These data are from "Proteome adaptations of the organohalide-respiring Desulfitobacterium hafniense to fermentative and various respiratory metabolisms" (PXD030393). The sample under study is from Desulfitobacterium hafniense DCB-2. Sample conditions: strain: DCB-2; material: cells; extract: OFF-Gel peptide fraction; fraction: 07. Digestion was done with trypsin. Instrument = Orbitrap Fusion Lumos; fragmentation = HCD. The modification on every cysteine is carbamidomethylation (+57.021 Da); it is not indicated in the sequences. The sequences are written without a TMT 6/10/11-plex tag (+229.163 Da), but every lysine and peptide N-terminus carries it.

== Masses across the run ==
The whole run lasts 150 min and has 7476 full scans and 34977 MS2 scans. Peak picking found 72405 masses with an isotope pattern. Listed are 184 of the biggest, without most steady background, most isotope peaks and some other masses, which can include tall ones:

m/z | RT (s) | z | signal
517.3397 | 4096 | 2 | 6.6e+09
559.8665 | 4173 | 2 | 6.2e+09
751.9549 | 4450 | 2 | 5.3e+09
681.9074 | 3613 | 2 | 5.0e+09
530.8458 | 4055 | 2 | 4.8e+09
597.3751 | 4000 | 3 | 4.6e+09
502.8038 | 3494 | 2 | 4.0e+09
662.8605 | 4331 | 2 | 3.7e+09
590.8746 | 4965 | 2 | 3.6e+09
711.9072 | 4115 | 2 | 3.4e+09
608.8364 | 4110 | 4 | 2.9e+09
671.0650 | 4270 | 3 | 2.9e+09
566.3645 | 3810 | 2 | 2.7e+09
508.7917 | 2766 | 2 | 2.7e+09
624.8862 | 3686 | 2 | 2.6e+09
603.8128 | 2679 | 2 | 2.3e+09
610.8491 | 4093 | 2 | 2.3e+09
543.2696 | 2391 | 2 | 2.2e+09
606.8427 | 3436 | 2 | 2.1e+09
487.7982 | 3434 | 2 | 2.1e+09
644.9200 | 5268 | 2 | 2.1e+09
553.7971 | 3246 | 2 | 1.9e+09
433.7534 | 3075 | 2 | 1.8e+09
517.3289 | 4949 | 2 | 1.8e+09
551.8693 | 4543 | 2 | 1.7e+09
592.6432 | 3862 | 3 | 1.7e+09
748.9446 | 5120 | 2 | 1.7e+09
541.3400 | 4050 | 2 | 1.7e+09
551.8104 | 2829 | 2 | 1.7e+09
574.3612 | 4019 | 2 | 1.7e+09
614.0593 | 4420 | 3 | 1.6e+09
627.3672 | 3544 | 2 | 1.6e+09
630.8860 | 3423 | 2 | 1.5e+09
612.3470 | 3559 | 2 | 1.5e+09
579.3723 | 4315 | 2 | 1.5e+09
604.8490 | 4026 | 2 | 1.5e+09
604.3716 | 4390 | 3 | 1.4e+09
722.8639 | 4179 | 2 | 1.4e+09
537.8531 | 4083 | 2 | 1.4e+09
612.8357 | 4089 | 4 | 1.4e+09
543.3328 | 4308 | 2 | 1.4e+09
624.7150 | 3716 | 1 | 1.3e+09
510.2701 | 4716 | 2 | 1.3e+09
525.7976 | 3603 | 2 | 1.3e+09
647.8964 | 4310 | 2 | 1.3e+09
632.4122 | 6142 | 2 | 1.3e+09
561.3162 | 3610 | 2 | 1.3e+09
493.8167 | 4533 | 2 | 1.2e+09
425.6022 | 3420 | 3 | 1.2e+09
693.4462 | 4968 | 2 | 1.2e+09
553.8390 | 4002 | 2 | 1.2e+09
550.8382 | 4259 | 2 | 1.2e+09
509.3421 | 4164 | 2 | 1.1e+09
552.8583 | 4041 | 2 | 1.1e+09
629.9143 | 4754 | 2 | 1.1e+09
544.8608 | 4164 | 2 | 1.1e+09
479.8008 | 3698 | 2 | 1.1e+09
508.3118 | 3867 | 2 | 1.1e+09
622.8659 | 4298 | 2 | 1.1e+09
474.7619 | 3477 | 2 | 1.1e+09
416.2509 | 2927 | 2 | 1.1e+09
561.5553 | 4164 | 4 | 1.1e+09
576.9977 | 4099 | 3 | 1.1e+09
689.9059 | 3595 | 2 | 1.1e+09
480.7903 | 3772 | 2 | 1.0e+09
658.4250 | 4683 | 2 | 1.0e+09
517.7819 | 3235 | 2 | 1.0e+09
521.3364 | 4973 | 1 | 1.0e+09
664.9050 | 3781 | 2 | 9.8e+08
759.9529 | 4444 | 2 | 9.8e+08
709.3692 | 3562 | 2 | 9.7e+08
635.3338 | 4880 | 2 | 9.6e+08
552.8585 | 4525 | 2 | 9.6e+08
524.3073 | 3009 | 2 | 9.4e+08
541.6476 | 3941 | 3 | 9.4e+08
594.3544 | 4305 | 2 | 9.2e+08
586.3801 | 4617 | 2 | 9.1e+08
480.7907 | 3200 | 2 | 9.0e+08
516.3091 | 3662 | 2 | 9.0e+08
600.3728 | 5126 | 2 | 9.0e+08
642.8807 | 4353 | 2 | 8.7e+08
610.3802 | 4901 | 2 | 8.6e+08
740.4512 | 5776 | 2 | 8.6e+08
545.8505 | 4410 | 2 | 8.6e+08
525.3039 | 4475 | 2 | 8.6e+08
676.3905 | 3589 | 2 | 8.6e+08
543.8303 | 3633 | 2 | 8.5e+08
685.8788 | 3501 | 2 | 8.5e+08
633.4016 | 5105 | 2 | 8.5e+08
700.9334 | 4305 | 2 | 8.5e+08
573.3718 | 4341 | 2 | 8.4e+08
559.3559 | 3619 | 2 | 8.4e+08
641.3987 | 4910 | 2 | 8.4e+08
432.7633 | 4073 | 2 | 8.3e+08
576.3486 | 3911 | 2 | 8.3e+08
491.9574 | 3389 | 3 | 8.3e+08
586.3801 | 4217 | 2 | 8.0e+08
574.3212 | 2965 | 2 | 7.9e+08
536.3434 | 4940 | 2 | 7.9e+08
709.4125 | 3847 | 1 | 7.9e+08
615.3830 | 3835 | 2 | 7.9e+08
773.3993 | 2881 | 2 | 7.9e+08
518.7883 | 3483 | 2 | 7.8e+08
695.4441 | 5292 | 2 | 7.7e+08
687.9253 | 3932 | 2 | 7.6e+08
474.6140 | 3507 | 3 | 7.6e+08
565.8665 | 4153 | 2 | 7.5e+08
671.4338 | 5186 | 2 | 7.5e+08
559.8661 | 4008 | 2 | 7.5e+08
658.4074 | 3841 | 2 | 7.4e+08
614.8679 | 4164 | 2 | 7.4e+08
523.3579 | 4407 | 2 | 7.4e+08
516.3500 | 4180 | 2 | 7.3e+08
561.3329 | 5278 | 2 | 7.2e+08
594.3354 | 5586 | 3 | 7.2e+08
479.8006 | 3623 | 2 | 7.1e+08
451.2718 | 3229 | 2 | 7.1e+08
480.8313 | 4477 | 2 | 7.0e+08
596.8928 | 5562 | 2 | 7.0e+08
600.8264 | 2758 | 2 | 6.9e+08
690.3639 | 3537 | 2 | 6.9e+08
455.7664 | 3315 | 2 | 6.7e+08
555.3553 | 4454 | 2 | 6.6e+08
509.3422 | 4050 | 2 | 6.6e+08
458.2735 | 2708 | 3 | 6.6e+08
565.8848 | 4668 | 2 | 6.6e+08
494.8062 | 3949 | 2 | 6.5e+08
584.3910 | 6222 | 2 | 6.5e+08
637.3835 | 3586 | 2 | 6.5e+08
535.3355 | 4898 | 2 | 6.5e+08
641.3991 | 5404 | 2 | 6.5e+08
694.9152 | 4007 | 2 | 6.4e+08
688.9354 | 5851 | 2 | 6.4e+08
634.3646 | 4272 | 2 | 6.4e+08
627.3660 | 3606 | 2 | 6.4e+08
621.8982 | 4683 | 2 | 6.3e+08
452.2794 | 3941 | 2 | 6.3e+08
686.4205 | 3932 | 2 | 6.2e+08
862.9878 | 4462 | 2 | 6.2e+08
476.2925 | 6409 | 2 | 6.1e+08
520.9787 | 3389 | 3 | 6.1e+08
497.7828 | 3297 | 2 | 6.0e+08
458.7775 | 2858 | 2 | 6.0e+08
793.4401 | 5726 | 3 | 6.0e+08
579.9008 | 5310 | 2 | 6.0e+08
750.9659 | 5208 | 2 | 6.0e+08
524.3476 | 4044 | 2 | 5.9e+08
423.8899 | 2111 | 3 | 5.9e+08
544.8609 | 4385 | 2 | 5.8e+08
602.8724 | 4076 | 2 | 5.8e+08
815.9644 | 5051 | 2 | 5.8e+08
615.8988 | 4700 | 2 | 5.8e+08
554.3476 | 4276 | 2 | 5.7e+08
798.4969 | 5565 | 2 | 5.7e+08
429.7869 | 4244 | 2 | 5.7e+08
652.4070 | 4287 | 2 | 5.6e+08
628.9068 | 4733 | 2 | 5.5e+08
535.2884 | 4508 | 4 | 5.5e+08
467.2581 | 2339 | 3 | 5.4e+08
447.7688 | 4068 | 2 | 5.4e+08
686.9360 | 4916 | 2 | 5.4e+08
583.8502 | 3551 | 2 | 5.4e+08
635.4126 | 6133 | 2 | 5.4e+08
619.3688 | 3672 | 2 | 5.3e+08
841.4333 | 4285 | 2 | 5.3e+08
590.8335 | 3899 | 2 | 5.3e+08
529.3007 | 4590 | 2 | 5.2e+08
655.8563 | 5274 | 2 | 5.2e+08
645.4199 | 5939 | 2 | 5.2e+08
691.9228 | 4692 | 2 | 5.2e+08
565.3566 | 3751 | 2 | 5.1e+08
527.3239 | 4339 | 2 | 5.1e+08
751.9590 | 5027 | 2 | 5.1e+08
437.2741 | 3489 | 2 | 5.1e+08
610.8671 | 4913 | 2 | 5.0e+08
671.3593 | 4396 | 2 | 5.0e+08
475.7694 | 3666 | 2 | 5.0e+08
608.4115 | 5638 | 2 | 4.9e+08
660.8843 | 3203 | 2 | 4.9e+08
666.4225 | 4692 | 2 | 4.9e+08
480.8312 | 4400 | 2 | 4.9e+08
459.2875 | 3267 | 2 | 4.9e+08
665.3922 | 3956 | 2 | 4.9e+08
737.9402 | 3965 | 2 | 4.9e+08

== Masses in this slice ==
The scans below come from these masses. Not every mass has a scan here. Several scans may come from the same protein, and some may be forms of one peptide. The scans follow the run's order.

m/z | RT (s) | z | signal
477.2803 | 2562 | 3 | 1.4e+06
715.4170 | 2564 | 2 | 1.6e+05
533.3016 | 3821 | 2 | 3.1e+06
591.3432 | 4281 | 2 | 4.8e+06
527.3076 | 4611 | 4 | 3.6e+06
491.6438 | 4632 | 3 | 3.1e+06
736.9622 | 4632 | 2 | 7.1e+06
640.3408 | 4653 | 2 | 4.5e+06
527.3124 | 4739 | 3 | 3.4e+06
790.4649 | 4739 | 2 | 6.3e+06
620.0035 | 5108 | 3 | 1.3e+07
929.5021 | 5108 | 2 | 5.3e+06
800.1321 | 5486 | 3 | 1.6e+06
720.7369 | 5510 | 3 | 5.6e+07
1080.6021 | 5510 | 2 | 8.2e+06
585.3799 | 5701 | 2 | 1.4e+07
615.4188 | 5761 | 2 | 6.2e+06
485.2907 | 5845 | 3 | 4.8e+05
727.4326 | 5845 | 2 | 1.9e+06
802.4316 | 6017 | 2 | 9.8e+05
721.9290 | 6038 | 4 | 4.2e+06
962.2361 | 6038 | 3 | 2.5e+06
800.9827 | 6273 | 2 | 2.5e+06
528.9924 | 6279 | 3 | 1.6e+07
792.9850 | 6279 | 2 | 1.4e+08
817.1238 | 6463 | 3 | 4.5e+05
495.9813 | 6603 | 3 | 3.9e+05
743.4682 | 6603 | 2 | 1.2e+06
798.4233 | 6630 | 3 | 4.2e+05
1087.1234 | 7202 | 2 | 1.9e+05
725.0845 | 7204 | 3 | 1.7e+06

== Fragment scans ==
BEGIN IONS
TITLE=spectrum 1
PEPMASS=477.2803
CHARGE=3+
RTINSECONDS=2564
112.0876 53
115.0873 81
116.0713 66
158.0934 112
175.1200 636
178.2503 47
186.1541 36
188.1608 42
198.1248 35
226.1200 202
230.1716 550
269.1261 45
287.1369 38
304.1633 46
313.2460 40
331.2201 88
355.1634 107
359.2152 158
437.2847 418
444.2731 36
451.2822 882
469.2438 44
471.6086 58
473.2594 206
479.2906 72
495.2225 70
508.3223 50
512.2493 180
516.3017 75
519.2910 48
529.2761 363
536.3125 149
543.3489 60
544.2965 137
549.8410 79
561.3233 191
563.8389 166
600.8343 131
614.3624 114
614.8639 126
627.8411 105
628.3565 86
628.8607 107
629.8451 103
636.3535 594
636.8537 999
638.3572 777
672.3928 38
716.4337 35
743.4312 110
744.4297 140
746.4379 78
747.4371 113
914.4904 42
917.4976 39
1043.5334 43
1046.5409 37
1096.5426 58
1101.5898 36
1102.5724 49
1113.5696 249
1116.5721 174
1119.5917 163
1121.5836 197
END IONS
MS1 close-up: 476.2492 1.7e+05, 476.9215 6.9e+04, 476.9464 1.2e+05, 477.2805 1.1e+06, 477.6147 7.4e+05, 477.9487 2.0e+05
Peak annotations: 112.09 (R-NH3 immonium) | 158.09 (y1-NH3) | 175.12 (y1) | 230.17 (intact tag) | 287.14 (y2-NH3) | 304.16 (y2) | 331.22 (a1) | 355.16 (internal-PQE) | 359.22 (b1) | 451.28 (b4++) | 471.61 (parent-NH3+++) | 473.26 (b2) | 479.29 (y6++) | 512.25 (y4-NH3) | 516.30 (a3) | 529.28 (y4) | 536.31 (y7++) | 543.35 (internal-NAK) | 544.30 (b3) | 563.84 (b6++) | 628.36 (b7++) | 628.86 (b7++ 13C)
Call: ENAKPQER
Match confidence: 0.99

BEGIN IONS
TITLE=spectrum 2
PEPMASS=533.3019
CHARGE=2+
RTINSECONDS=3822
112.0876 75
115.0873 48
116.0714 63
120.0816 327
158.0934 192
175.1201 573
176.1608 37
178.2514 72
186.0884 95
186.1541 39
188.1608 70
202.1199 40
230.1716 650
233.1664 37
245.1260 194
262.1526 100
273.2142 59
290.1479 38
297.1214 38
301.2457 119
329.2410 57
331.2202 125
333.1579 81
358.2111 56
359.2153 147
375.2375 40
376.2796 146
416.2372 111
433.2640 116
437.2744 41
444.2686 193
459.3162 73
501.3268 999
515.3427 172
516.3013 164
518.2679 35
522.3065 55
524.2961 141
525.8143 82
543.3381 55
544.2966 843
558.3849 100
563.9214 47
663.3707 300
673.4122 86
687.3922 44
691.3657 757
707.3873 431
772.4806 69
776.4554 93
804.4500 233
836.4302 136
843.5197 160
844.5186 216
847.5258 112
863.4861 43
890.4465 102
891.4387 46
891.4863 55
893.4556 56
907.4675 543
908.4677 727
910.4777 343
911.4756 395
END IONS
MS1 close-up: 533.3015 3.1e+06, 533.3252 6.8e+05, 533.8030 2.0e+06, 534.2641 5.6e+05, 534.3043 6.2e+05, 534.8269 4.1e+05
Peak annotations: 112.09 (R-NH3 immonium) | 120.08 (F immonium) | 158.09 (y1-NH3) | 175.12 (y1) | 230.17 (intact tag) | 245.13 (y2-NH3) | 262.15 (y2) | 331.22 (a1) | 333.16 (internal-GQF) | 358.21 (y3-NH3) | 359.22 (b1) | 375.24 (y3) | 416.24 (b2) | 516.30 (a3) | 522.31 (y4) | 524.30 (parent-H2O++) | 544.30 (b3) | 663.37 (a4) | 691.37 (b4) | 707.39 (y6) | 776.46 (a5) | 804.45 (b5) | 863.49 (a6) | 891.49 (b6)
Call: EGQFLSR
Match confidence: 0.99

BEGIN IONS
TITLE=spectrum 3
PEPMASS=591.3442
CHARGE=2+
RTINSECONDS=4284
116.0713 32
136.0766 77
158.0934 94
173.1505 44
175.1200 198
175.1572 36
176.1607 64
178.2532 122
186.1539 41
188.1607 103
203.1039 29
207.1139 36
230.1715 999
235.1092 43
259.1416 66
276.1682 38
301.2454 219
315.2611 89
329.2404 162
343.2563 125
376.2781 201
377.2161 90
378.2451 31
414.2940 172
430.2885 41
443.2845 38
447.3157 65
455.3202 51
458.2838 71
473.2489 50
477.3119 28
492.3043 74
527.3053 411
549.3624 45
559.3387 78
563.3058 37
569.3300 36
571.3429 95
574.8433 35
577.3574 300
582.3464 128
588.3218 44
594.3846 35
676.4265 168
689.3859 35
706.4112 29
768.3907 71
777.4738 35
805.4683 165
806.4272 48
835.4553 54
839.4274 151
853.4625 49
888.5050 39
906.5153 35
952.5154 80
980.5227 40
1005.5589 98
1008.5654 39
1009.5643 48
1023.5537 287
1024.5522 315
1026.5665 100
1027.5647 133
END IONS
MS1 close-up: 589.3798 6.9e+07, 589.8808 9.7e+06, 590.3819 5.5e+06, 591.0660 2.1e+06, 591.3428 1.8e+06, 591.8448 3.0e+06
Peak annotations: 136.08 (Y immonium) | 158.09 (y1-NH3) | 175.12 (y1) | 230.17 (intact tag) | 259.14 (y2-NH3) | 276.17 (y2) | 315.26 (a1) | 343.26 (b1) | 377.22 (y3) | 414.29 (b2) | 549.36 (a3) | 577.36 (b3) | 676.43 (b4) | 768.39 (y6) | 777.47 (a5) | 805.47 (b5) | 839.43 (y7) | 888.51 (b6-H2O) | 906.52 (b6)
Call: LAYVETTR
Match confidence: 0.99

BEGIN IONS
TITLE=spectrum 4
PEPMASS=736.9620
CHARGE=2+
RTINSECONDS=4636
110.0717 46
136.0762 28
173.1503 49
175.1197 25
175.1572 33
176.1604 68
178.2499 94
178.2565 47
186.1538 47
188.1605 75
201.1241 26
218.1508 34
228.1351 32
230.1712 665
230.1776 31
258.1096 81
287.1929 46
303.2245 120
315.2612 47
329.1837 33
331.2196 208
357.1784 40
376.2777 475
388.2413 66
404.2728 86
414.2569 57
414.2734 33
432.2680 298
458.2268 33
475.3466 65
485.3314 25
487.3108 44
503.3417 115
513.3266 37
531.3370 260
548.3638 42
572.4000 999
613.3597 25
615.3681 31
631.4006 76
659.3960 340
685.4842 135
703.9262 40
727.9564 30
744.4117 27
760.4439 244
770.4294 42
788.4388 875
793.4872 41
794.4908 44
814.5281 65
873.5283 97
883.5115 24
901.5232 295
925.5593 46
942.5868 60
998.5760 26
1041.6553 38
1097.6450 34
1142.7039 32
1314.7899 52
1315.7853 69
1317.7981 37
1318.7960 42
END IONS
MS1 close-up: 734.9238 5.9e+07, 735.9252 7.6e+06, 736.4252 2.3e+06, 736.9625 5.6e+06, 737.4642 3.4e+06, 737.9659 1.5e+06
Peak annotations: 201.12 (internal-TV) | 228.14 (internal-VQ) | 230.17 (intact tag) | 258.11 (internal-QE) | 303.22 (a1) | 329.18 (internal-TVQ) | 331.22 (b1) | 357.18 (internal-VQE) | 376.28 (y1) | 404.27 (a2) | 414.26 (b2-H2O) | 432.27 (b2) | 458.23 (internal-TVQE) | 475.35 (y2) | 503.34 (a3) | 513.33 (b3-H2O) | 531.34 (b3) | 572.40 (y3) | 631.40 (a4) | 659.40 (b4) | 685.48 (y4) | 727.96 (parent-H2O++) | 760.44 (a5) | 770.43 (b5-H2O) | 788.44 (b5) | 814.53 (y5) | 873.53 (a6) | 883.51 (b6-H2O) | 901.52 (b6) | 925.56 (y6-NH3) | 942.59 (y6) | 998.58 (b7) | 1041.66 (y7) | 1097.65 (b8) | 1142.70 (y8)
Call: TTVQEIPVK
Match confidence: 0.99

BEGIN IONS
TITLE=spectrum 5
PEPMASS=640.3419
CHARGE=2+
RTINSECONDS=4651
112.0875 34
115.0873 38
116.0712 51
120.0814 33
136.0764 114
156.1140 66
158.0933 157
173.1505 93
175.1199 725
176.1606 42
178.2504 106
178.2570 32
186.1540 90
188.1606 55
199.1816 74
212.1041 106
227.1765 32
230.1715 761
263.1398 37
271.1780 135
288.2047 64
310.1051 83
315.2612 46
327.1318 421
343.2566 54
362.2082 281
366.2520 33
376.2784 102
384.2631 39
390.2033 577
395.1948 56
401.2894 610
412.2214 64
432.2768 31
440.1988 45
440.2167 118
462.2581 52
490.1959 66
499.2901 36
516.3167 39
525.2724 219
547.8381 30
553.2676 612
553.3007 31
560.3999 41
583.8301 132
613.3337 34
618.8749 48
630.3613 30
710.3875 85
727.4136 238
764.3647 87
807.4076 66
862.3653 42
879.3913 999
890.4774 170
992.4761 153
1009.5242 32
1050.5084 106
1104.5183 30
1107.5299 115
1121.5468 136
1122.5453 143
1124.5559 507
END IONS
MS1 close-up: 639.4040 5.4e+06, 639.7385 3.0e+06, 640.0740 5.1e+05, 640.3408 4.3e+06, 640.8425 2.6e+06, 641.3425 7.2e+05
Peak annotations: 112.09 (R-NH3 immonium) | 136.08 (Y immonium) | 158.09 (y1-NH3) | 175.12 (y1) | 199.18 (internal-LL-CO) | 212.10 (internal-PN) | 227.18 (internal-LL) | 230.17 (intact tag) | 271.18 (y2-NH3) | 288.20 (y2) | 327.13 (internal-PND) | 362.21 (a1) | 384.26 (y3-NH3) | 390.20 (b1) | 401.29 (y3) | 440.22 (internal-PNDL) | 490.20 (internal-YPND) | 499.29 (y4-NH3) | 516.32 (y4) | 525.27 (a2) | 553.27 (b2) | 553.30 (internal-PNDLL) | 613.33 (y5-NH3) | 630.36 (y5) | 710.39 (y6-NH3) | 727.41 (y6) | 764.36 (b4) | 862.37 (b5-NH3) | 879.39 (b5) | 890.48 (y7) | 992.48 (b6)
Call: CYPNDLLR
Match confidence: 0.99

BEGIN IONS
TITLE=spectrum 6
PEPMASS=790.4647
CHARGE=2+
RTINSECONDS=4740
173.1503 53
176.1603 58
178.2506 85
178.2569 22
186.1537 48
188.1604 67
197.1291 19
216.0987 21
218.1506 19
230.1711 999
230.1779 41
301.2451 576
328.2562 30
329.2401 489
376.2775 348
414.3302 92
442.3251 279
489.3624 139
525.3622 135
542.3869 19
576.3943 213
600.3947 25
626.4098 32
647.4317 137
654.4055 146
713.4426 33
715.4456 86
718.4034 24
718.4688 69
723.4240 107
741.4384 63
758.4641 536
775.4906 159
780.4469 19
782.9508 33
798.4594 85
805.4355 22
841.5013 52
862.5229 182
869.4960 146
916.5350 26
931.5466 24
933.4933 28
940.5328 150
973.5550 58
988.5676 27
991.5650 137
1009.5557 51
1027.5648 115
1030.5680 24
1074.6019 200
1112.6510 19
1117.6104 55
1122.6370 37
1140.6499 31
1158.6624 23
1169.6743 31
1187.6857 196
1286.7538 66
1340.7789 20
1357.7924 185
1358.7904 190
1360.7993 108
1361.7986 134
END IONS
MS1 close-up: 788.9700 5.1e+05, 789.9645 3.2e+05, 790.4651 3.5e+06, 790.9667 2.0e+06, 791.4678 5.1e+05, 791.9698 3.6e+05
Peak annotations: 216.10 (internal-SGA) | 230.17 (intact tag) | 301.25 (a1) | 329.24 (b1) | 376.28 (y1) | 414.33 (a2) | 442.33 (b2) | 489.36 (y2) | 525.36 (b3-CH4SO) | 576.39 (y3) | 647.43 (y4) | 654.41 (b4-CH4SO) | 718.40 (b4) | 718.47 (y5) | 741.44 (b5-CH4SO) | 758.46 (y6-NH3) | 775.49 (y6) | 798.46 (b6-CH4SO) | 805.44 (b5) | 862.52 (y7) | 869.50 (b7-CH4SO) | 933.49 (b7) | 940.53 (b8-CH4SO) | 973.56 (y8-H2O) | 991.57 (y8) | 1027.56 (b9-CH4SO) | 1074.60 (y9-CH4SO) | 1140.65 (b10-CH4SO) | 1187.69 (y10-CH4SO)
Call: VLM(+15.99)ESGAASLK
Match confidence: 0.99

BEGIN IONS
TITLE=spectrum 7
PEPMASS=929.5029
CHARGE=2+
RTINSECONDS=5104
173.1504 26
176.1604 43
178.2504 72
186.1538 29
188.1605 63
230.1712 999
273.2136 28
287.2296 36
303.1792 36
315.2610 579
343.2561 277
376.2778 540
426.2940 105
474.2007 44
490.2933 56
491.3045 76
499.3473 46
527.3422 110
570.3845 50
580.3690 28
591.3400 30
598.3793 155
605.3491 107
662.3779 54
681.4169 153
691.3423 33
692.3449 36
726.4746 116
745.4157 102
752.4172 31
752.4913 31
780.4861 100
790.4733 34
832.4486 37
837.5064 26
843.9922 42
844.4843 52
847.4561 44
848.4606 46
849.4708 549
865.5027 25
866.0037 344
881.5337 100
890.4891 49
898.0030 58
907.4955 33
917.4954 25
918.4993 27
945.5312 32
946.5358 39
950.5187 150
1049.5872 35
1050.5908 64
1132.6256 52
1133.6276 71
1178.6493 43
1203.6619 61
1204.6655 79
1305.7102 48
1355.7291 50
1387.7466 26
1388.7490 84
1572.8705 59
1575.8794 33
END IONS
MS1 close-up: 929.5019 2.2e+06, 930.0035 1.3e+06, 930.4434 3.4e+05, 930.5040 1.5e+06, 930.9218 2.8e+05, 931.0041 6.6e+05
Peak annotations: 230.17 (intact tag) | 315.26 (a1) | 343.26 (b1) | 376.28 (y1) | 426.29 (b2-CH4SO) | 474.20 (internal-PFND) | 490.29 (b2) | 491.30 (y2) | 527.34 (b3-CH4SO) | 591.34 (b3) | 598.38 (b4-CH4SO) | 605.35 (y3) | 662.38 (b4) | 745.42 (b5-CH4SO) | 752.42 (y4) | 832.45 (y5-NH3) | 844.48 (b6-CH4SO) | 849.47 (y5) | 945.53 (b7-CH4SO) | 950.52 (y6) | 1049.59 (y7) | 1132.63 (y8-CH4SO) | 1133.63 (y8-CH4SO 13C) | 1203.66 (y9-CH4SO) | 1204.67 (y9-CH4SO 13C)
Call: IM(+15.99)TAM(+15.99)VTPFNDK
Match confidence: 0.99

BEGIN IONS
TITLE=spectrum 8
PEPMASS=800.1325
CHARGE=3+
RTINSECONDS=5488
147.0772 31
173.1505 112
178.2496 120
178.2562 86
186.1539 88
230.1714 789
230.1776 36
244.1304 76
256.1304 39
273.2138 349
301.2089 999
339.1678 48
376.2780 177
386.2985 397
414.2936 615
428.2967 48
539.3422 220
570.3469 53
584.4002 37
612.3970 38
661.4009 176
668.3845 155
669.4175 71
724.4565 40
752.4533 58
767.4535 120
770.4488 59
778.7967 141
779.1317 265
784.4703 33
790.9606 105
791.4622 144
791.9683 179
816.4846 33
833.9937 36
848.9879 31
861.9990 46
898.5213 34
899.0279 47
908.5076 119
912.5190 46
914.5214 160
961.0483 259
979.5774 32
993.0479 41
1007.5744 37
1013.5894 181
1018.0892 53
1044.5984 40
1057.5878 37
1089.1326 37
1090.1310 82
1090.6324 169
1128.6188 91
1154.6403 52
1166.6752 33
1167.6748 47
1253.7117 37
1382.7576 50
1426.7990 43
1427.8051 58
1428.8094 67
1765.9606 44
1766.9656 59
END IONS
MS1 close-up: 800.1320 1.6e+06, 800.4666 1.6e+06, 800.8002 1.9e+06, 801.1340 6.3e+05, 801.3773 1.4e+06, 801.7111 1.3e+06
Peak annotations: 230.17 (intact tag) | 256.13 (internal-PTG) | 273.21 (a1) | 301.21 (b1) | 376.28 (y1) | 386.30 (a2) | 414.29 (b2) | 539.34 (y2) | 570.35 (internal-PKD) | 584.40 (a4) | 612.40 (b4) | 668.38 (y3) | 669.42 (b5) | 752.45 (b6-CH4SO) | 767.45 (y4) | 778.80 (parent-CH4SO+++) | 779.13 (parent-CH4SO+++ 13C) | 791.97 (y9++) | 816.48 (internal-PKDVF) | 914.52 (y5) | 961.05 (y13-CH4SO++) | 993.05 (y13++) | 1013.59 (y6) | 1128.62 (y7)
Call: AIPTGM(+15.99)PKDVFVEYK
Match confidence: 0.99

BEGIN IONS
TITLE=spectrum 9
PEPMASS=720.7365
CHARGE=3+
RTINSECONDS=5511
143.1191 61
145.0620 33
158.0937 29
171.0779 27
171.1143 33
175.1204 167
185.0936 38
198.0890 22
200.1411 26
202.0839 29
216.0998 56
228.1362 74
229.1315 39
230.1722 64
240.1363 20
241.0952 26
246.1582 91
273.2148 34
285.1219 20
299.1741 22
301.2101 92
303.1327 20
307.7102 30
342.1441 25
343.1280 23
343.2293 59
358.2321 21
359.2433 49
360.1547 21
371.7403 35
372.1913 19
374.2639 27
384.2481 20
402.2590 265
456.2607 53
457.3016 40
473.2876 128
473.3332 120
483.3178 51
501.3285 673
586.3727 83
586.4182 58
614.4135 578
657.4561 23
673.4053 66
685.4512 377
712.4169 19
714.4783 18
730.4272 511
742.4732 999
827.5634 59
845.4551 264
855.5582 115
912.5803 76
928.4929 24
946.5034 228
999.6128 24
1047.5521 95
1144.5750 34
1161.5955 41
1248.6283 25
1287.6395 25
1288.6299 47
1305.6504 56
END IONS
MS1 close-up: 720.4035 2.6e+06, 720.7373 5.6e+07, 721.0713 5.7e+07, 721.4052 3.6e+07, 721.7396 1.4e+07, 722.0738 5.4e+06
Peak annotations: 143.12 (internal-GI-CO) | 145.06 (internal-GS) | 158.09 (y1-NH3) | 171.11 (internal-GI) | 175.12 (y1) | 198.09 (internal-NT-H2O) | 200.14 (internal-IN-CO) | 202.08 (internal-SN) | 216.10 (internal-NT) | 228.14 (internal-IN) | 229.13 (y2-NH3) | 230.17 (intact tag) | 246.16 (y2) | 273.21 (a1) | 285.12 (internal-SNT-H2O) | 299.17 (internal-NLA) | 301.21 (b1) | 303.13 (internal-SNT) | 359.24 (y3) | 360.15 (internal-GSNT) | 372.19 (internal-IGSN) | 374.26 (a2) | 384.25 (b2-H2O) | 402.26 (b2) | 456.26 (y4-NH3) | 473.29 (y4) | 473.33 (a3) | 483.32 (b3-H2O) | 501.33 (b3) | 586.37 (y5) | 586.42 (a4) | 614.41 (b4) | 657.46 (a5) | 673.41 (y6) | 685.45 (b5) | 712.42 (y7-H2O) | 714.48 (a6) | 730.43 (y7) | 742.47 (b6) | 827.56 (a7) | 845.46 (y8) | 855.56 (b7) | 912.58 (b8) | 928.49 (y9-H2O) | 946.50 (y9) | 999.61 (b9) | 1047.55 (y10) | 1144.58 (y11-NH3) | 1161.60 (y11) | 1248.63 (y12) | 1287.64 (y13-H2O) | 1288.63 (y13-NH3) | 1305.65 (y13)
Call: ATVIAGIGSNTTDGSINLAR
Match confidence: 0.99

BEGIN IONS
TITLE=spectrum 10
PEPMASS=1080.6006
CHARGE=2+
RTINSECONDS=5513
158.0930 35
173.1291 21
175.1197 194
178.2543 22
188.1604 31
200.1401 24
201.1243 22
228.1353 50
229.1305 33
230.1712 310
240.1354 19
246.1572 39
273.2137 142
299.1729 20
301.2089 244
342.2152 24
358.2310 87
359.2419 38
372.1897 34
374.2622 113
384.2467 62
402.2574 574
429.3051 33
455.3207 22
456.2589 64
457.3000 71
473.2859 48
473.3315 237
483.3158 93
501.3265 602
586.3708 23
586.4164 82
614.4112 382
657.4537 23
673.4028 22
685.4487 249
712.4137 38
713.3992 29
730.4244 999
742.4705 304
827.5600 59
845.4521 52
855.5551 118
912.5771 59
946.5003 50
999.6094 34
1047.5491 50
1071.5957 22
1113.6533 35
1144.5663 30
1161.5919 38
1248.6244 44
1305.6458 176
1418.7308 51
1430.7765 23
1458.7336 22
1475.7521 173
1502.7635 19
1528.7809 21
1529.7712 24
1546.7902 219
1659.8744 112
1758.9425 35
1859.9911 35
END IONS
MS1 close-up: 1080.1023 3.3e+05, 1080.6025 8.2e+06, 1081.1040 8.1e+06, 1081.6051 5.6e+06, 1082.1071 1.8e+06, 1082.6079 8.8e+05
The same neutral mass as scan 9, in a different charge state and at about the same time. Shared peaks include scan 9's y6, y7, y8, y9, y10, y11, y12 and y13.
Peak annotations: 158.09 (y1-NH3) | 173.13 (internal-TV-CO) | 175.12 (y1) | 200.14 (internal-IN-CO) | 201.12 (internal-TV) | 228.14 (internal-IN) | 229.13 (y2-NH3) | 230.17 (intact tag) | 246.16 (y2) | 273.21 (a1) | 299.17 (internal-NLA) | 301.21 (b1) | 342.22 (y3-NH3) | 359.24 (y3) | 372.19 (internal-IGSN) | 374.26 (a2) | 384.25 (b2-H2O) | 402.26 (b2) | 456.26 (y4-NH3) | 473.29 (y4) | 473.33 (a3) | 483.32 (b3-H2O) | 501.33 (b3) | 586.37 (y5) | 586.42 (a4) | 614.41 (b4) | 657.45 (a5) | 673.40 (y6) | 685.45 (b5) | 712.41 (y7-H2O) | 713.40 (y7-NH3) | 730.42 (y7) | 742.47 (b6) | 827.56 (a7) | 845.45 (y8) | 855.56 (b7) | 912.58 (b8) | 946.50 (y9) | 999.61 (b9) | 1047.55 (y10) | 1071.60 (parent-H2O++) | 1113.65 (b10) | 1144.57 (y11-NH3) | 1161.59 (y11) | 1248.62 (y12) | 1305.65 (y13) | 1418.73 (y14) | 1430.78 (b13) | 1458.73 (y15-NH3) | 1475.75 (y15) | 1528.78 (y16-H2O) | 1529.77 (y16-NH3) | 1546.79 (y16) | 1659.87 (y17) | 1758.94 (y18) | 1859.99 (y19)
Call: ATVIAGIGSNTTDGSINLAR
Match confidence: 0.99

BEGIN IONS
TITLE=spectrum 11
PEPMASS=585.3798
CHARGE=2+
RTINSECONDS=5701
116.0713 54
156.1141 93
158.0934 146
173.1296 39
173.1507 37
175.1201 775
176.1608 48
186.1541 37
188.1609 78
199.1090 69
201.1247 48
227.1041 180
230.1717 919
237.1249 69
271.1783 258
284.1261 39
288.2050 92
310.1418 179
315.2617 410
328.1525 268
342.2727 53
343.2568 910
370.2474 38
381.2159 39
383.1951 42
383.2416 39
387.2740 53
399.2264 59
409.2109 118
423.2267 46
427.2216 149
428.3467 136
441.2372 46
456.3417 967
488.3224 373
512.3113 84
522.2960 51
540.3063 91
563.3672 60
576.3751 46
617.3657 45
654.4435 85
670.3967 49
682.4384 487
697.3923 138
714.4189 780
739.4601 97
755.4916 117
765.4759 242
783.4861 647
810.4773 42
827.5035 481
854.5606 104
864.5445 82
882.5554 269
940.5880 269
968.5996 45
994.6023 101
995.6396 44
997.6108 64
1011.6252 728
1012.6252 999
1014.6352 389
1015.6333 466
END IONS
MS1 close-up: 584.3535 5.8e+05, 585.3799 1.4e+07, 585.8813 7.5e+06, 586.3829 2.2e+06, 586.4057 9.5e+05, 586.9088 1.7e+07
Peak annotations: 158.09 (y1-NH3) | 173.13 (internal-TV-CO) | 175.12 (y1) | 199.11 (internal-PE-CO) | 201.12 (internal-TV) | 227.10 (internal-PE) | 230.17 (intact tag) | 271.18 (y2-NH3) | 288.21 (y2) | 310.14 (internal-PET-H2O) | 315.26 (a1) | 328.15 (internal-PET) | 343.26 (b1) | 370.25 (y3-NH3) | 387.27 (y3) | 427.22 (internal-PETV) | 428.35 (a2) | 441.24 (internal-LPET) | 456.34 (b2) | 488.32 (y4) | 540.31 (internal-PETVL) | 576.38 (parent-H2O++) | 617.37 (y5) | 654.44 (a4) | 682.44 (b4) | 697.39 (y6-NH3) | 714.42 (y6) | 755.49 (a5) | 765.48 (b5-H2O) | 783.49 (b5) | 810.48 (y7-NH3) | 827.50 (y7) | 854.56 (a6) | 864.54 (b6-H2O) | 882.56 (b6) | 995.64 (b7)
Call: LLPETVLR
Match confidence: 0.99

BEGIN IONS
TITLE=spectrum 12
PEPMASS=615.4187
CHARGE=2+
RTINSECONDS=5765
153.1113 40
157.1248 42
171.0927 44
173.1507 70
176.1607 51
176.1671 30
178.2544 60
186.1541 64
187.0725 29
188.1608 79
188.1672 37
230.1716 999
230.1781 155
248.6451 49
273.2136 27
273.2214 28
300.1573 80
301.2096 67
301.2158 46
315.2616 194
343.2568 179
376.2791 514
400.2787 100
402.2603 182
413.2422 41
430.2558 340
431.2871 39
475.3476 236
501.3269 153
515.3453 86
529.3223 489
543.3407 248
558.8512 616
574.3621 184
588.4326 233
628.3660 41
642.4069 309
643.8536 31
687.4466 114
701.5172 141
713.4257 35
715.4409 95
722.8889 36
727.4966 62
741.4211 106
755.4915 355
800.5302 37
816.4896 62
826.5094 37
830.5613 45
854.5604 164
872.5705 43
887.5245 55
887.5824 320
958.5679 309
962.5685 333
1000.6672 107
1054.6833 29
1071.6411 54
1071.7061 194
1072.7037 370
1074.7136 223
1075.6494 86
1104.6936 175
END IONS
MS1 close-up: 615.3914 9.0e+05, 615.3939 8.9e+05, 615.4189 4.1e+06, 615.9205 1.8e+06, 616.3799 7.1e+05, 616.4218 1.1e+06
Peak annotations: 230.17 (intact tag) | 300.16 (internal-GEI) | 315.26 (a1) | 343.26 (b1) | 376.28 (y1) | 400.28 (b2) | 413.24 (internal-GEIL) | 475.35 (y2) | 501.33 (a3) | 529.32 (b3) | 588.43 (y3) | 642.41 (b4) | 701.52 (y4) | 727.50 (a5) | 755.49 (b5) | 830.56 (y5) | 854.56 (b6) | 887.58 (y6)
Call: IGEILVK
Match confidence: 0.99

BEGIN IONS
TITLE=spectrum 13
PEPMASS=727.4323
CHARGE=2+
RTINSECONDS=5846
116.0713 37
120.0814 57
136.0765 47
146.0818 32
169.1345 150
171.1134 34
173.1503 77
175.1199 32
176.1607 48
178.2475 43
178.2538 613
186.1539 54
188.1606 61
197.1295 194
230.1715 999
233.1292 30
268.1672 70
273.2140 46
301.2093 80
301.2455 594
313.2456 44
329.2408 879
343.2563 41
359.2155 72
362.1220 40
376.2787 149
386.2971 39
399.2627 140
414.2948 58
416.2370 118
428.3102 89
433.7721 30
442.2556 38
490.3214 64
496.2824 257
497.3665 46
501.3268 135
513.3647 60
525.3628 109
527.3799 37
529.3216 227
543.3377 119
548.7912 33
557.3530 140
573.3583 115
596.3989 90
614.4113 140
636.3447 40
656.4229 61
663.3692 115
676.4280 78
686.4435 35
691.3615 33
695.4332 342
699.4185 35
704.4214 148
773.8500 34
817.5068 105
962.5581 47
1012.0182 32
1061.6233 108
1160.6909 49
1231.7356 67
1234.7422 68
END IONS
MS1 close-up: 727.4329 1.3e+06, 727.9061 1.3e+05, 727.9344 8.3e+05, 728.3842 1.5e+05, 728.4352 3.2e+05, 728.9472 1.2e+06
Peak annotations: 120.08 (F immonium) | 230.17 (intact tag) | 301.25 (a1) | 329.24 (b1) | 376.28 (y1) | 428.31 (b2) | 490.32 (y2) | 557.35 (b3) | 573.36 (y3-CH4SO) | 676.43 (a4) | 686.44 (y4-CH4SO) | 695.43 (parent-CH4SO++) | 704.42 (b4) | 817.51 (b5) | 962.56 (y6-CH4SO) | 1061.62 (y7-CH4SO)
Call: VVEFLM(+15.99)NK
Match confidence: 0.90

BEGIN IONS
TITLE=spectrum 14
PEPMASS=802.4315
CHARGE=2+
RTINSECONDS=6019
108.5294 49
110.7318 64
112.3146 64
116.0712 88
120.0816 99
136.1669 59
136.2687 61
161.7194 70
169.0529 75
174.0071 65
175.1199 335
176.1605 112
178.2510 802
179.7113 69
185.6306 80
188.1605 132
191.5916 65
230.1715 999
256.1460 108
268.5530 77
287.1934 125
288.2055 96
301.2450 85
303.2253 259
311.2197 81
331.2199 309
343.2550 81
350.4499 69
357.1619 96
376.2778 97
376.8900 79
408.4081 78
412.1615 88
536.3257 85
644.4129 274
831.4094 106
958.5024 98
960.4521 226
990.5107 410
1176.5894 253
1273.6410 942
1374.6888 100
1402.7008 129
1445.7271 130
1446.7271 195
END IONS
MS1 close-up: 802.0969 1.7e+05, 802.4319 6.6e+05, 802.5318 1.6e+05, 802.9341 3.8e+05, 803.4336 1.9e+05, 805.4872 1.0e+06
Peak annotations: 175.12 (y1) | 230.17 (intact tag) | 288.21 (y2) | 303.23 (a1) | 331.22 (b1) | 644.41 (y6) | 831.41 (b5) | 960.45 (b6) | 990.51 (y9) | 1176.59 (y10) | 1273.64 (y11)
Call: TPWGCELTAALR
Match confidence: 0.95

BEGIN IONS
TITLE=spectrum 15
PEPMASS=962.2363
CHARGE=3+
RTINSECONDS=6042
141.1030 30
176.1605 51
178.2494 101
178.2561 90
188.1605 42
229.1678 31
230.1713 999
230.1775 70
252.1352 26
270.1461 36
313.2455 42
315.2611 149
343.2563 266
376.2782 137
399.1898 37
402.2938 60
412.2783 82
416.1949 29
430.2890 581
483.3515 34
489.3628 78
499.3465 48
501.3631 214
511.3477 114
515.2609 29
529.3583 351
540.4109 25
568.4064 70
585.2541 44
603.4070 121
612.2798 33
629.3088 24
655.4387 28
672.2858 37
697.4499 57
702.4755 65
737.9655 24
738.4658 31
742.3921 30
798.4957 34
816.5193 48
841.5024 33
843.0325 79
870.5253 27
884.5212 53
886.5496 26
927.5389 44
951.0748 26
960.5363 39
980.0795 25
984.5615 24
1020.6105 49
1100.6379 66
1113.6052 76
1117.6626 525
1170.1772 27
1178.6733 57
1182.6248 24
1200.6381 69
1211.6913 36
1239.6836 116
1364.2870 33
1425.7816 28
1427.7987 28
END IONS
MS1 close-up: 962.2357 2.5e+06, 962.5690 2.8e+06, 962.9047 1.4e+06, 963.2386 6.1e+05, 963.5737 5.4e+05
Peak annotations: 230.17 (intact tag) | 252.14 (internal-PAT-H2O) | 270.15 (internal-PAT) | 315.26 (a1) | 343.26 (b1) | 376.28 (y1) | 399.19 (internal-PATE) | 402.29 (a2) | 412.28 (b2-H2O) | 416.19 (internal-PGFN) | 430.29 (b2) | 489.36 (y2) | 501.36 (a3) | 511.35 (b3-H2O) | 515.26 (internal-PGFNV) | 529.36 (b3) | 568.41 (internal-PLK) | 585.25 (internal-PATEGE) | 603.41 (y3) | 629.31 (internal-PGFNVN) | 655.44 (internal-SPLK) | 697.45 (b5) | 702.48 (y4) | 737.97 (y9++) | 738.47 (y9++ 13C) | 798.50 (b6) | 816.52 (y5) | 843.03 (y11++) | 884.52 (b13++) | 886.55 (y12++) | 927.54 (b7) | 951.07 (y13++) | 984.56 (b8) | 1020.61 (y7) | 1100.64 (y8-NH3) | 1113.61 (b9) | 1117.66 (y8) | 1178.67 (y18++) | 1182.62 (b10-H2O) | 1200.64 (b10)
Call: ISVPATEGESPLKPGFNVNLK
Match confidence: 0.99

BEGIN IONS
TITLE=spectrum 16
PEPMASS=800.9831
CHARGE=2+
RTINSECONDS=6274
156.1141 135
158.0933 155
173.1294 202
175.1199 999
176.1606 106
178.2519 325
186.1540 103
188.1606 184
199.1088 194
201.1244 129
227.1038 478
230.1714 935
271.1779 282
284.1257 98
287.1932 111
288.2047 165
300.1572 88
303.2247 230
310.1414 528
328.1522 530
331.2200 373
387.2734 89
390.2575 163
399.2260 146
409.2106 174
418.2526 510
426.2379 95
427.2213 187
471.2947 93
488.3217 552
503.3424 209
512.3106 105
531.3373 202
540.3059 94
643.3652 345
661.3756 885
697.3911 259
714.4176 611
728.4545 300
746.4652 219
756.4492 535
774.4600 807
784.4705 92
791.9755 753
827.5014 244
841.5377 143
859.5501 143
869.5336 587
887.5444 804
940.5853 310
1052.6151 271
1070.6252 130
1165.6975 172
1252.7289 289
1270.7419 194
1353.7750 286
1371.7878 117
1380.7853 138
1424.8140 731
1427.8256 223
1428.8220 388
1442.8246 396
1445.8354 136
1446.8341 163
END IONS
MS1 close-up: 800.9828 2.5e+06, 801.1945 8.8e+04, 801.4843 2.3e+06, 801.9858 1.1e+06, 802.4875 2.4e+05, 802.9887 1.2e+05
Peak annotations: none
Call: not identified

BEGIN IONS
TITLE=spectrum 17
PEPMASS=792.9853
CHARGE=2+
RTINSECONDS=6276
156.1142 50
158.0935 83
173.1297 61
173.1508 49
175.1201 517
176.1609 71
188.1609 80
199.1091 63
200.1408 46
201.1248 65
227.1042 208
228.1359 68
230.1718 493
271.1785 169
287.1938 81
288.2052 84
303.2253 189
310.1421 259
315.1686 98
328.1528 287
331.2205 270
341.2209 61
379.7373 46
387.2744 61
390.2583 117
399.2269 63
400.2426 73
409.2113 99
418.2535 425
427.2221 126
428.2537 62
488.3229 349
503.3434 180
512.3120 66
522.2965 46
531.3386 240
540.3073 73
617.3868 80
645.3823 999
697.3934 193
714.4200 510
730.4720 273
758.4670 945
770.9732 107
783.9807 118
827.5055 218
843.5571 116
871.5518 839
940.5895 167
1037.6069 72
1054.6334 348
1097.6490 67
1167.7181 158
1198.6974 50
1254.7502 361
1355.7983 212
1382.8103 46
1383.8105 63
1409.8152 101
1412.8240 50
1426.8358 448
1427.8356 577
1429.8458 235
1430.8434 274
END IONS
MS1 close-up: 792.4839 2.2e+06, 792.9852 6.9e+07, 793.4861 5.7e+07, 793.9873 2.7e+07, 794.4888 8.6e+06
Against scan 11, the neutral mass is about 415.21 Da heavier. Shared peaks include that scan's y1, y2, y3, y4, y6 and y7. Shifted by that mass: that scan's b1 to 758.47 (b5 here), b2 to 871.55 (b6 here), b4 to 1097.65 (b8 here), b5 to 1198.70 (b9 here).
Peak annotations: 158.09 (y1-NH3) | 173.13 (internal-SI-CO) | 175.12 (y1) | 199.11 (internal-PE-CO) | 200.14 (internal-IN-CO) | 201.12 (internal-SI) | 227.10 (internal-PE) | 228.14 (internal-IN) | 230.17 (intact tag) | 271.18 (y2-NH3) | 288.21 (y2) | 303.23 (a1) | 310.14 (internal-PET-H2O) | 315.17 (internal-SIN) | 328.15 (internal-PET) | 331.22 (b1) | 341.22 (internal-INL) | 387.27 (y3) | 390.26 (a2) | 400.24 (b2-H2O) | 418.25 (b2) | 427.22 (internal-PETV) | 428.25 (internal-SINL) | 488.32 (y4) | 503.34 (a3) | 531.34 (b3) | 540.31 (internal-PETVL) | 617.39 (a4) | 645.38 (b4) | 697.39 (y6-NH3) | 714.42 (y6) | 730.47 (a5) | 758.47 (b5) | 783.98 (parent-H2O++) | 827.51 (y7) | 843.56 (a6) | 871.55 (b6) | 940.59 (y8) | 1037.61 (y9-NH3) | 1054.63 (y9) | 1097.65 (b8) | 1167.72 (y10) | 1198.70 (b9) | 1254.75 (y11)
Call: TSINLLPETVLR
Match confidence: 0.99

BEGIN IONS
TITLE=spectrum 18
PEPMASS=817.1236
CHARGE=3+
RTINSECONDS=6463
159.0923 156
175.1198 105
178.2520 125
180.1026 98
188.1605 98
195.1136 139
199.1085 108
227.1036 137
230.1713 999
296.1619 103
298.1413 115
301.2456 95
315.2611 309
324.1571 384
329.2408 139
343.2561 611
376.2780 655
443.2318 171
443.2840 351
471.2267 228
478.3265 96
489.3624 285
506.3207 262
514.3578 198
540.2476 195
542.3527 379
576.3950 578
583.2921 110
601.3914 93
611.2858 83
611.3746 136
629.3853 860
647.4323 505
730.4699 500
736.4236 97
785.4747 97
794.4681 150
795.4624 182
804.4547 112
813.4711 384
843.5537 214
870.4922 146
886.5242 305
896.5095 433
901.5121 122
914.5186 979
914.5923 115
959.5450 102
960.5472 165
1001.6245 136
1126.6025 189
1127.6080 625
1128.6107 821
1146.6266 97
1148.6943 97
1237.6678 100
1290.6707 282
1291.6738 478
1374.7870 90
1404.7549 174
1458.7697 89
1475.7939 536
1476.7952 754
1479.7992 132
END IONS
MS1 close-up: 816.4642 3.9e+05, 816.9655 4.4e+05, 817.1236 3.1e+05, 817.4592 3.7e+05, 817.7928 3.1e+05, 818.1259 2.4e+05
Peak annotations: 230.17 (intact tag) | 296.16 (internal-TPP) | 301.25 (a1) | 324.16 (internal-PPE) | 329.24 (b1) | 376.28 (y1) | 443.28 (b2) | 471.23 (internal-PPEF) | 489.36 (y2) | 514.36 (a3) | 542.35 (b3) | 576.40 (y3) | 601.39 (a4) | 611.37 (b4-H2O) | 629.39 (b4) | 647.43 (y4) | 730.47 (y5-CH4SO) | 785.47 (a6) | 794.47 (y5) | 795.46 (b6-H2O) | 813.47 (b6) | 843.55 (y6-CH4SO) | 886.52 (a7) | 896.51 (b7-H2O) | 914.52 (b7) | 914.59 (y7-CH4SO) | 1001.62 (y8-CH4SO) | 1148.69 (y9-CH4SO) | 1237.67 (b10) | 1374.79 (y11-CH4SO)
Call: VNVSPSTPPEFSALM(+15.99)ASLK
Match confidence: 0.99

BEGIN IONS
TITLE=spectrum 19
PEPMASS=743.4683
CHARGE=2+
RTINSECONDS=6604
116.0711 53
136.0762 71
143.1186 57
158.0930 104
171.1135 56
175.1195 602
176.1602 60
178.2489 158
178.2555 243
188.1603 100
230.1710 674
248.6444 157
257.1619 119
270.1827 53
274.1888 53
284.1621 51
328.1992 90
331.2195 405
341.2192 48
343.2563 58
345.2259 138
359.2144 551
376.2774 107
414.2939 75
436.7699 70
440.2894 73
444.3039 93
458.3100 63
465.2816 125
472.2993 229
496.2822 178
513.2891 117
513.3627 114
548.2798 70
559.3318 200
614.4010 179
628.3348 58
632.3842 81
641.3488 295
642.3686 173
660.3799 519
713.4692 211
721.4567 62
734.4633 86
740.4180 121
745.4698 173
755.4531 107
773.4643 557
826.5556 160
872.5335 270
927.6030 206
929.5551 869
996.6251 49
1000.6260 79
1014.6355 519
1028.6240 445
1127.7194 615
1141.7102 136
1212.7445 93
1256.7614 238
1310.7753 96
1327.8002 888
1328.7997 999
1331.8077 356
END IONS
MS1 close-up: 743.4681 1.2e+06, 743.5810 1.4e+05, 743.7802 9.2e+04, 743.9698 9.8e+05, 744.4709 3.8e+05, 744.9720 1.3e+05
Peak annotations: 143.12 (internal-AV-CO) | 158.09 (y1-NH3) | 171.11 (internal-AV) | 175.12 (y1) | 230.17 (intact tag) | 257.16 (y2-NH3) | 270.18 (internal-IVG) | 274.19 (y2) | 328.20 (y3-NH3) | 331.22 (a1) | 341.22 (internal-GVIA) | 345.23 (y3) | 359.21 (b1) | 444.30 (a2) | 458.31 (y4) | 472.30 (b2) | 559.33 (b3) | 614.40 (y6) | 632.38 (a4) | 642.37 (b4-H2O) | 660.38 (b4) | 713.47 (y7) | 734.46 (parent-H2O++) | 745.47 (a5) | 755.45 (b5-H2O) | 773.46 (b5) | 826.56 (y8) | 872.53 (b6) | 927.60 (y9) | 929.56 (b7) | 996.63 (y10-H2O) | 1000.63 (a8) | 1014.64 (y10) | 1028.62 (b8) | 1127.72 (y11) | 1141.71 (b9) | 1212.74 (b10)
Call: ELSTIVGVIAVR
Match confidence: 0.99

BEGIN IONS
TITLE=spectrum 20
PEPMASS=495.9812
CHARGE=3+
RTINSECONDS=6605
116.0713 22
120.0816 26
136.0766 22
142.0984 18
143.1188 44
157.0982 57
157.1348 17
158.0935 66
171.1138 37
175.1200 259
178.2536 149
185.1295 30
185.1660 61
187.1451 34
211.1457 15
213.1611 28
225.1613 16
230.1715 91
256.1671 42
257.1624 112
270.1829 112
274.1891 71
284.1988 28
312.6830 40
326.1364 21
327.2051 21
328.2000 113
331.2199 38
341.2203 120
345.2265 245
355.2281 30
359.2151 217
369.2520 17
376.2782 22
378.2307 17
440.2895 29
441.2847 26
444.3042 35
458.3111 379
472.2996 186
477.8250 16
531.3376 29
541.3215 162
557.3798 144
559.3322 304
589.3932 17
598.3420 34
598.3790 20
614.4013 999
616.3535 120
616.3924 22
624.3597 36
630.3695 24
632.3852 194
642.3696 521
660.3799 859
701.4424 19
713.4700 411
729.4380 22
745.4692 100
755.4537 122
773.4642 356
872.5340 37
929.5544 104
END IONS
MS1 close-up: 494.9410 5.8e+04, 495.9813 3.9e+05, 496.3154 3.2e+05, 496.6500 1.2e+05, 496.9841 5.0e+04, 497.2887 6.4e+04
Same neutral mass as scan 19, in a different charge state and at about the same time. Recurring here: that scan's b6, b7, y1, y2, y3, y4, y6 and y7.
Peak annotations: 143.12 (internal-AV-CO) | 157.10 (internal-VG) | 157.13 (internal-IA-CO) | 158.09 (y1-NH3) | 171.11 (internal-AV) | 175.12 (y1) | 185.13 (internal-IA) | 185.17 (internal-IV-CO) | 213.16 (internal-IV) | 230.17 (intact tag) | 256.17 (internal-VGV) | 257.16 (y2-NH3) | 270.18 (internal-IVG) | 274.19 (y2) | 284.20 (internal-VIA) | 328.20 (y3-NH3) | 331.22 (a1) | 341.22 (internal-GVIA) | 345.23 (y3) | 359.22 (b1) | 369.25 (internal-IVGV) | 441.28 (y4-NH3) | 444.30 (a2) | 458.31 (y4) | 472.30 (b2) | 531.34 (a3) | 541.32 (b3-H2O) | 557.38 (y5) | 559.33 (b3) | 614.40 (y6) | 632.39 (a4) | 642.37 (b4-H2O) | 660.38 (b4) | 713.47 (y7) | 745.47 (a5) | 755.45 (b5-H2O) | 773.46 (b5) | 872.53 (b6) | 929.55 (b7)
Call: ELSTIVGVIAVR
Match confidence: 0.99

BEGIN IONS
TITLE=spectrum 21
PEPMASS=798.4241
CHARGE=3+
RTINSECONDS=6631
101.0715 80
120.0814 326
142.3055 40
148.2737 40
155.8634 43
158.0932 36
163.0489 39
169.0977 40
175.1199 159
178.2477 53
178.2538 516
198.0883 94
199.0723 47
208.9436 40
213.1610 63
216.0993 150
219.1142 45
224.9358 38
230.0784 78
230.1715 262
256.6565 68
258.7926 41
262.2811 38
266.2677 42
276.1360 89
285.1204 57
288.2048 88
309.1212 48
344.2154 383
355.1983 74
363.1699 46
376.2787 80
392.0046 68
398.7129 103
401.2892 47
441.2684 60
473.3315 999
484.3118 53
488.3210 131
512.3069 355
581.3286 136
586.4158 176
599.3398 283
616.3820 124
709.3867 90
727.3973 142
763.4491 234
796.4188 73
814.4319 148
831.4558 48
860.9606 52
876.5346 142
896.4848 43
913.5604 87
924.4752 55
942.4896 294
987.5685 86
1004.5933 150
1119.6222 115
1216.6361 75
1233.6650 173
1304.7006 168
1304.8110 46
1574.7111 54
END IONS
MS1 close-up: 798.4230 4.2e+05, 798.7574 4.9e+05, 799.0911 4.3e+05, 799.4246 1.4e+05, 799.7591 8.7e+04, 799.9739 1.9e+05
Peak annotations: 101.07 (Q immonium) | 120.08 (F immonium) | 158.09 (y1-NH3) | 169.10 (internal-PA) | 175.12 (y1) | 198.09 (internal-SQ-H2O) | 216.10 (internal-SQ) | 219.11 (internal-FA) | 230.08 (internal-ND) | 230.17 (intact tag) | 276.14 (internal-QF) | 288.20 (y2) | 344.22 (b1) | 363.17 (internal-SQF) | 401.29 (y3) | 441.27 (b2) | 484.31 (a3) | 488.32 (y4) | 512.31 (b3) | 581.33 (b4-H2O) | 599.34 (b4) | 616.38 (y5) | 709.39 (b5-H2O) | 727.40 (b5) | 763.45 (y6) | 796.42 (b6-H2O) | 814.43 (b6) | 876.53 (y7) | 924.48 (b7-H2O) | 942.49 (b7) | 987.57 (y8-NH3) | 1004.59 (y8) | 1119.62 (y9) | 1216.64 (y10-NH3) | 1233.67 (y10) | 1304.70 (y11)
Call: NPASQSQFANDQLFQSLLR
Match confidence: 0.99

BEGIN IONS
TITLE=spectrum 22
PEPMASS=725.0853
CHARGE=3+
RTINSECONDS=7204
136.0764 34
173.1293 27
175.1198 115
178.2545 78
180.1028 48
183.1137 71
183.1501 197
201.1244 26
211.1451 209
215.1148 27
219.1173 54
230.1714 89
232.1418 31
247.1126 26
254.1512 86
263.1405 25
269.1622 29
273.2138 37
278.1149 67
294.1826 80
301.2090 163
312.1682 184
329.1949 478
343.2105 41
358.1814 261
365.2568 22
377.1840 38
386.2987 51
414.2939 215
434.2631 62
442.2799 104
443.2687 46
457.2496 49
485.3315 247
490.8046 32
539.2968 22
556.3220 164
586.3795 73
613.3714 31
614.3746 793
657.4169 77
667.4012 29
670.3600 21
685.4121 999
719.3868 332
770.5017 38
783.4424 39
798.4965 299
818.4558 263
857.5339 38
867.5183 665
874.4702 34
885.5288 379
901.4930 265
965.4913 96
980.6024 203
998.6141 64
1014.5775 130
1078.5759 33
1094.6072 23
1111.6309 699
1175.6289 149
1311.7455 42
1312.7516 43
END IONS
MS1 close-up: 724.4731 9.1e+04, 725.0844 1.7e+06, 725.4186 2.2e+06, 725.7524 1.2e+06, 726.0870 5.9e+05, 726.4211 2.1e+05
Peak annotations: 136.08 (Y immonium) | 173.13 (internal-IS-CO) | 175.12 (y1) | 183.11 (internal-IS-H2O) | 183.15 (internal-LP-CO) | 201.12 (internal-IS) | 211.15 (internal-LP) | 215.11 (y2-NH3) | 219.12 (internal-M(+15.99)V-CO) | 230.17 (intact tag) | 232.14 (y2) | 247.11 (internal-M(+15.99)V) | 263.14 (internal-VY) | 273.21 (a1) | 278.11 (internal-YN) | 301.21 (b1) | 312.17 (y3-NH3) | 329.19 (y3) | 358.18 (internal-PLM(+15.99)) | 377.18 (internal-VYN) | 386.30 (a2) | 414.29 (b2) | 442.28 (y4) | 457.25 (internal-PLM(+15.99)V) | 485.33 (b3) | 539.30 (y5-NH3) | 556.32 (y5) | 586.38 (a4) | 614.37 (b4) | 657.42 (a5) | 667.40 (b5-H2O) | 685.41 (b5) | 719.39 (y6) | 770.50 (a6) | 798.50 (b6) | 818.46 (y7) | 857.53 (a7) | 867.52 (b7-H2O) | 885.53 (b7) | 901.49 (y8-CH4SO) | 965.49 (y8) | 980.60 (b8-H2O) | 998.61 (b8) | 1014.58 (y9-CH4SO) | 1078.58 (y9) | 1111.63 (y10-CH4SO) | 1175.63 (y10) | 1311.75 (y12-CH4SO) | 1312.75 (y12-CH4SO 13C)
Call: AIAEAISLPLM(+15.99)VYNIPGR
Match confidence: 0.99

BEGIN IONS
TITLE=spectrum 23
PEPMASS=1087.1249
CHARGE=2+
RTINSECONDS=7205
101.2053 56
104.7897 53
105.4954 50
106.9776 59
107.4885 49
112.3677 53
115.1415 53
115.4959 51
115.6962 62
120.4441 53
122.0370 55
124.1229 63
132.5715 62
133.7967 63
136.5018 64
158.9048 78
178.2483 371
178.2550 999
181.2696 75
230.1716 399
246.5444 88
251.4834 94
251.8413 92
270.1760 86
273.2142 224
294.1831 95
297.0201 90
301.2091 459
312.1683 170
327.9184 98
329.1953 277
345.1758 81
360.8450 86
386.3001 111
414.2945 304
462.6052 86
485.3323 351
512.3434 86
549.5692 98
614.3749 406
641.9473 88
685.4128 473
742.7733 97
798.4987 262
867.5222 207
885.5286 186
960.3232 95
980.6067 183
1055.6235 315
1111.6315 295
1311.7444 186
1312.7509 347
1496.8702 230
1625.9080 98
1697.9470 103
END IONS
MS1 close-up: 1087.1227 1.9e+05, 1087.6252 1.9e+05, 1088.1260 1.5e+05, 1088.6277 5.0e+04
The same neutral mass as scan 22, in a different charge state and at about the same time. Recurring here: that scan's b1, b2, b3, b4, b5, b6, b7 and y3.
Peak annotations: 230.17 (intact tag) | 273.21 (a1) | 301.21 (b1) | 312.17 (y3-NH3) | 329.20 (y3) | 386.30 (a2) | 414.29 (b2) | 485.33 (b3) | 614.37 (b4) | 685.41 (b5) | 798.50 (b6) | 867.52 (b7-H2O) | 885.53 (b7) | 980.61 (b8-H2O) | 1111.63 (y10-CH4SO) | 1311.74 (y12-CH4SO)
Call: AIAEAISLPLM(+15.99)VYNIPGR
Match confidence: 0.90

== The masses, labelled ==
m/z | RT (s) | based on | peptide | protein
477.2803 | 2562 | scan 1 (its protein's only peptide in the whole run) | ENAKPQER | Nitrite and sulphite reductase 4Fe-4S region (B8FZY6) (rests on one peptide)
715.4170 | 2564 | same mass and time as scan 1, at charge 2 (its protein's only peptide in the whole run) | ENAKPQER | Nitrite and sulphite reductase 4Fe-4S region (B8FZY6) (rests on one peptide)
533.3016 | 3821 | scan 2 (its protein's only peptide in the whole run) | EGQFLSR | sfsA (rests on one peptide)
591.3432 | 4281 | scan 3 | LAYVETTR | Radical SAM domain protein (B8FYW7)
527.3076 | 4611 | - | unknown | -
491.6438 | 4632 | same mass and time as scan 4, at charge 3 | TTVQEIPVK | Efflux transporter, RND family, MFP subunit (B8FP75)
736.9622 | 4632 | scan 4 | TTVQEIPVK | Efflux transporter, RND family, MFP subunit (B8FP75)
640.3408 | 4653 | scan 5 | CYPNDLLR | Cobyrinic acid ac-diamide synthase (B8FX99)
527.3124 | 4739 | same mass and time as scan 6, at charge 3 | VLM(+15.99)ESGAASLK | Efflux transporter, RND family, MFP subunit (B8FP75)
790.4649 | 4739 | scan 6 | VLM(+15.99)ESGAASLK | Efflux transporter, RND family, MFP subunit (B8FP75)
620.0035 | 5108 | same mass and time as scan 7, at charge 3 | IM(+15.99)TAM(+15.99)VTPFNDK | dapA
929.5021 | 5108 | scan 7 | IM(+15.99)TAM(+15.99)VTPFNDK | dapA
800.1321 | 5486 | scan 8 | AIPTGM(+15.99)PKDVFVEYK | Cobyrinic acid ac-diamide synthase (B8FX99)
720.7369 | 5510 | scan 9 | ATVIAGIGSNTTDGSINLAR | dapA
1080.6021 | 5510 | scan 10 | ATVIAGIGSNTTDGSINLAR | dapA
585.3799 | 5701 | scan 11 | LLPETVLR | dapA
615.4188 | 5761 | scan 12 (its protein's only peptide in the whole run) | IGEILVK | GCN5-related N-acetyltransferase (B8FPU3) (rests on one peptide)
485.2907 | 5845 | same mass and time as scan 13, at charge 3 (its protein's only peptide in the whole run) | VVEFLM(+15.99)NK | Fumarate reductase/succinate dehydrogenase flavoprotein domain protein (B8FWV5) (rests on one peptide)
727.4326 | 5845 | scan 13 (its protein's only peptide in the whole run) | VVEFLM(+15.99)NK | Fumarate reductase/succinate dehydrogenase flavoprotein domain protein (B8FWV5) (rests on one peptide)
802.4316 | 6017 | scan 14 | TPWGCELTAALR | Radical SAM domain protein (B8FYW7)
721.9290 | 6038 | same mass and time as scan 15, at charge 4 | ISVPATEGESPLKPGFNVNLK | Efflux transporter, RND family, MFP subunit (B8FP75)
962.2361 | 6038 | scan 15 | ISVPATEGESPLKPGFNVNLK | Efflux transporter, RND family, MFP subunit (B8FP75)
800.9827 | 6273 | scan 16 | unknown | -
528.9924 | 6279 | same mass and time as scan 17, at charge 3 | TSINLLPETVLR | dapA
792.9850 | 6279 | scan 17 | TSINLLPETVLR | dapA
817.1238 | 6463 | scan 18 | VNVSPSTPPEFSALM(+15.99)ASLK | Major facilitator superfamily MFS_1 (B8FWZ4)
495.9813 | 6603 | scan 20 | ELSTIVGVIAVR | Major facilitator superfamily MFS_1 (B8FWZ4)
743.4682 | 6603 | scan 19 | ELSTIVGVIAVR | Major facilitator superfamily MFS_1 (B8FWZ4)
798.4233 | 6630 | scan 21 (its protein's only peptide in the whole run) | NPASQSQFANDQLFQSLLR | DUF2357 domain-containing protein (B8FUI2) (rests on one peptide)
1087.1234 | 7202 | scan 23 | AIAEAISLPLM(+15.99)VYNIPGR | dapA
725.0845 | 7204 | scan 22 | AIAEAISLPLM(+15.99)VYNIPGR | dapA

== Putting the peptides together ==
- Scans 3 and 14: 2 peptides of Radical SAM domain protein (Dhaf_4724, B8FYW7). These scans cover residues 176-183 and 471-482 of its 581 residues.
- Scans 4, 6 and 15: 3 peptides of Efflux transporter, RND family, MFP subunit (Dhaf_1550, B8FP75). These scans cover residues 85-93, 156-166 and 310-330 of its 413 residues.
- Scans 5 and 8: 2 peptides of Cobyrinic acid ac-diamide synthase (Dhaf_2794, B8FX99). These scans cover residues 70-84 and 110-117 of its 251 residues.
- Scans 7, 9, 10, 11, 17, 22 and 23: 5 peptides of 4-hydroxy-tetrahydrodipicolinate synthase (dapA, B8FQY8). These scans cover residues 6-17, 72-91 and 122-151 of its 291 residues.
- Scans 18, 19 and 20: 2 peptides of Major facilitator superfamily MFS_1 (Dhaf_0817, B8FWZ4). These scans cover residues 195-213 and 218-229 of its 401 residues.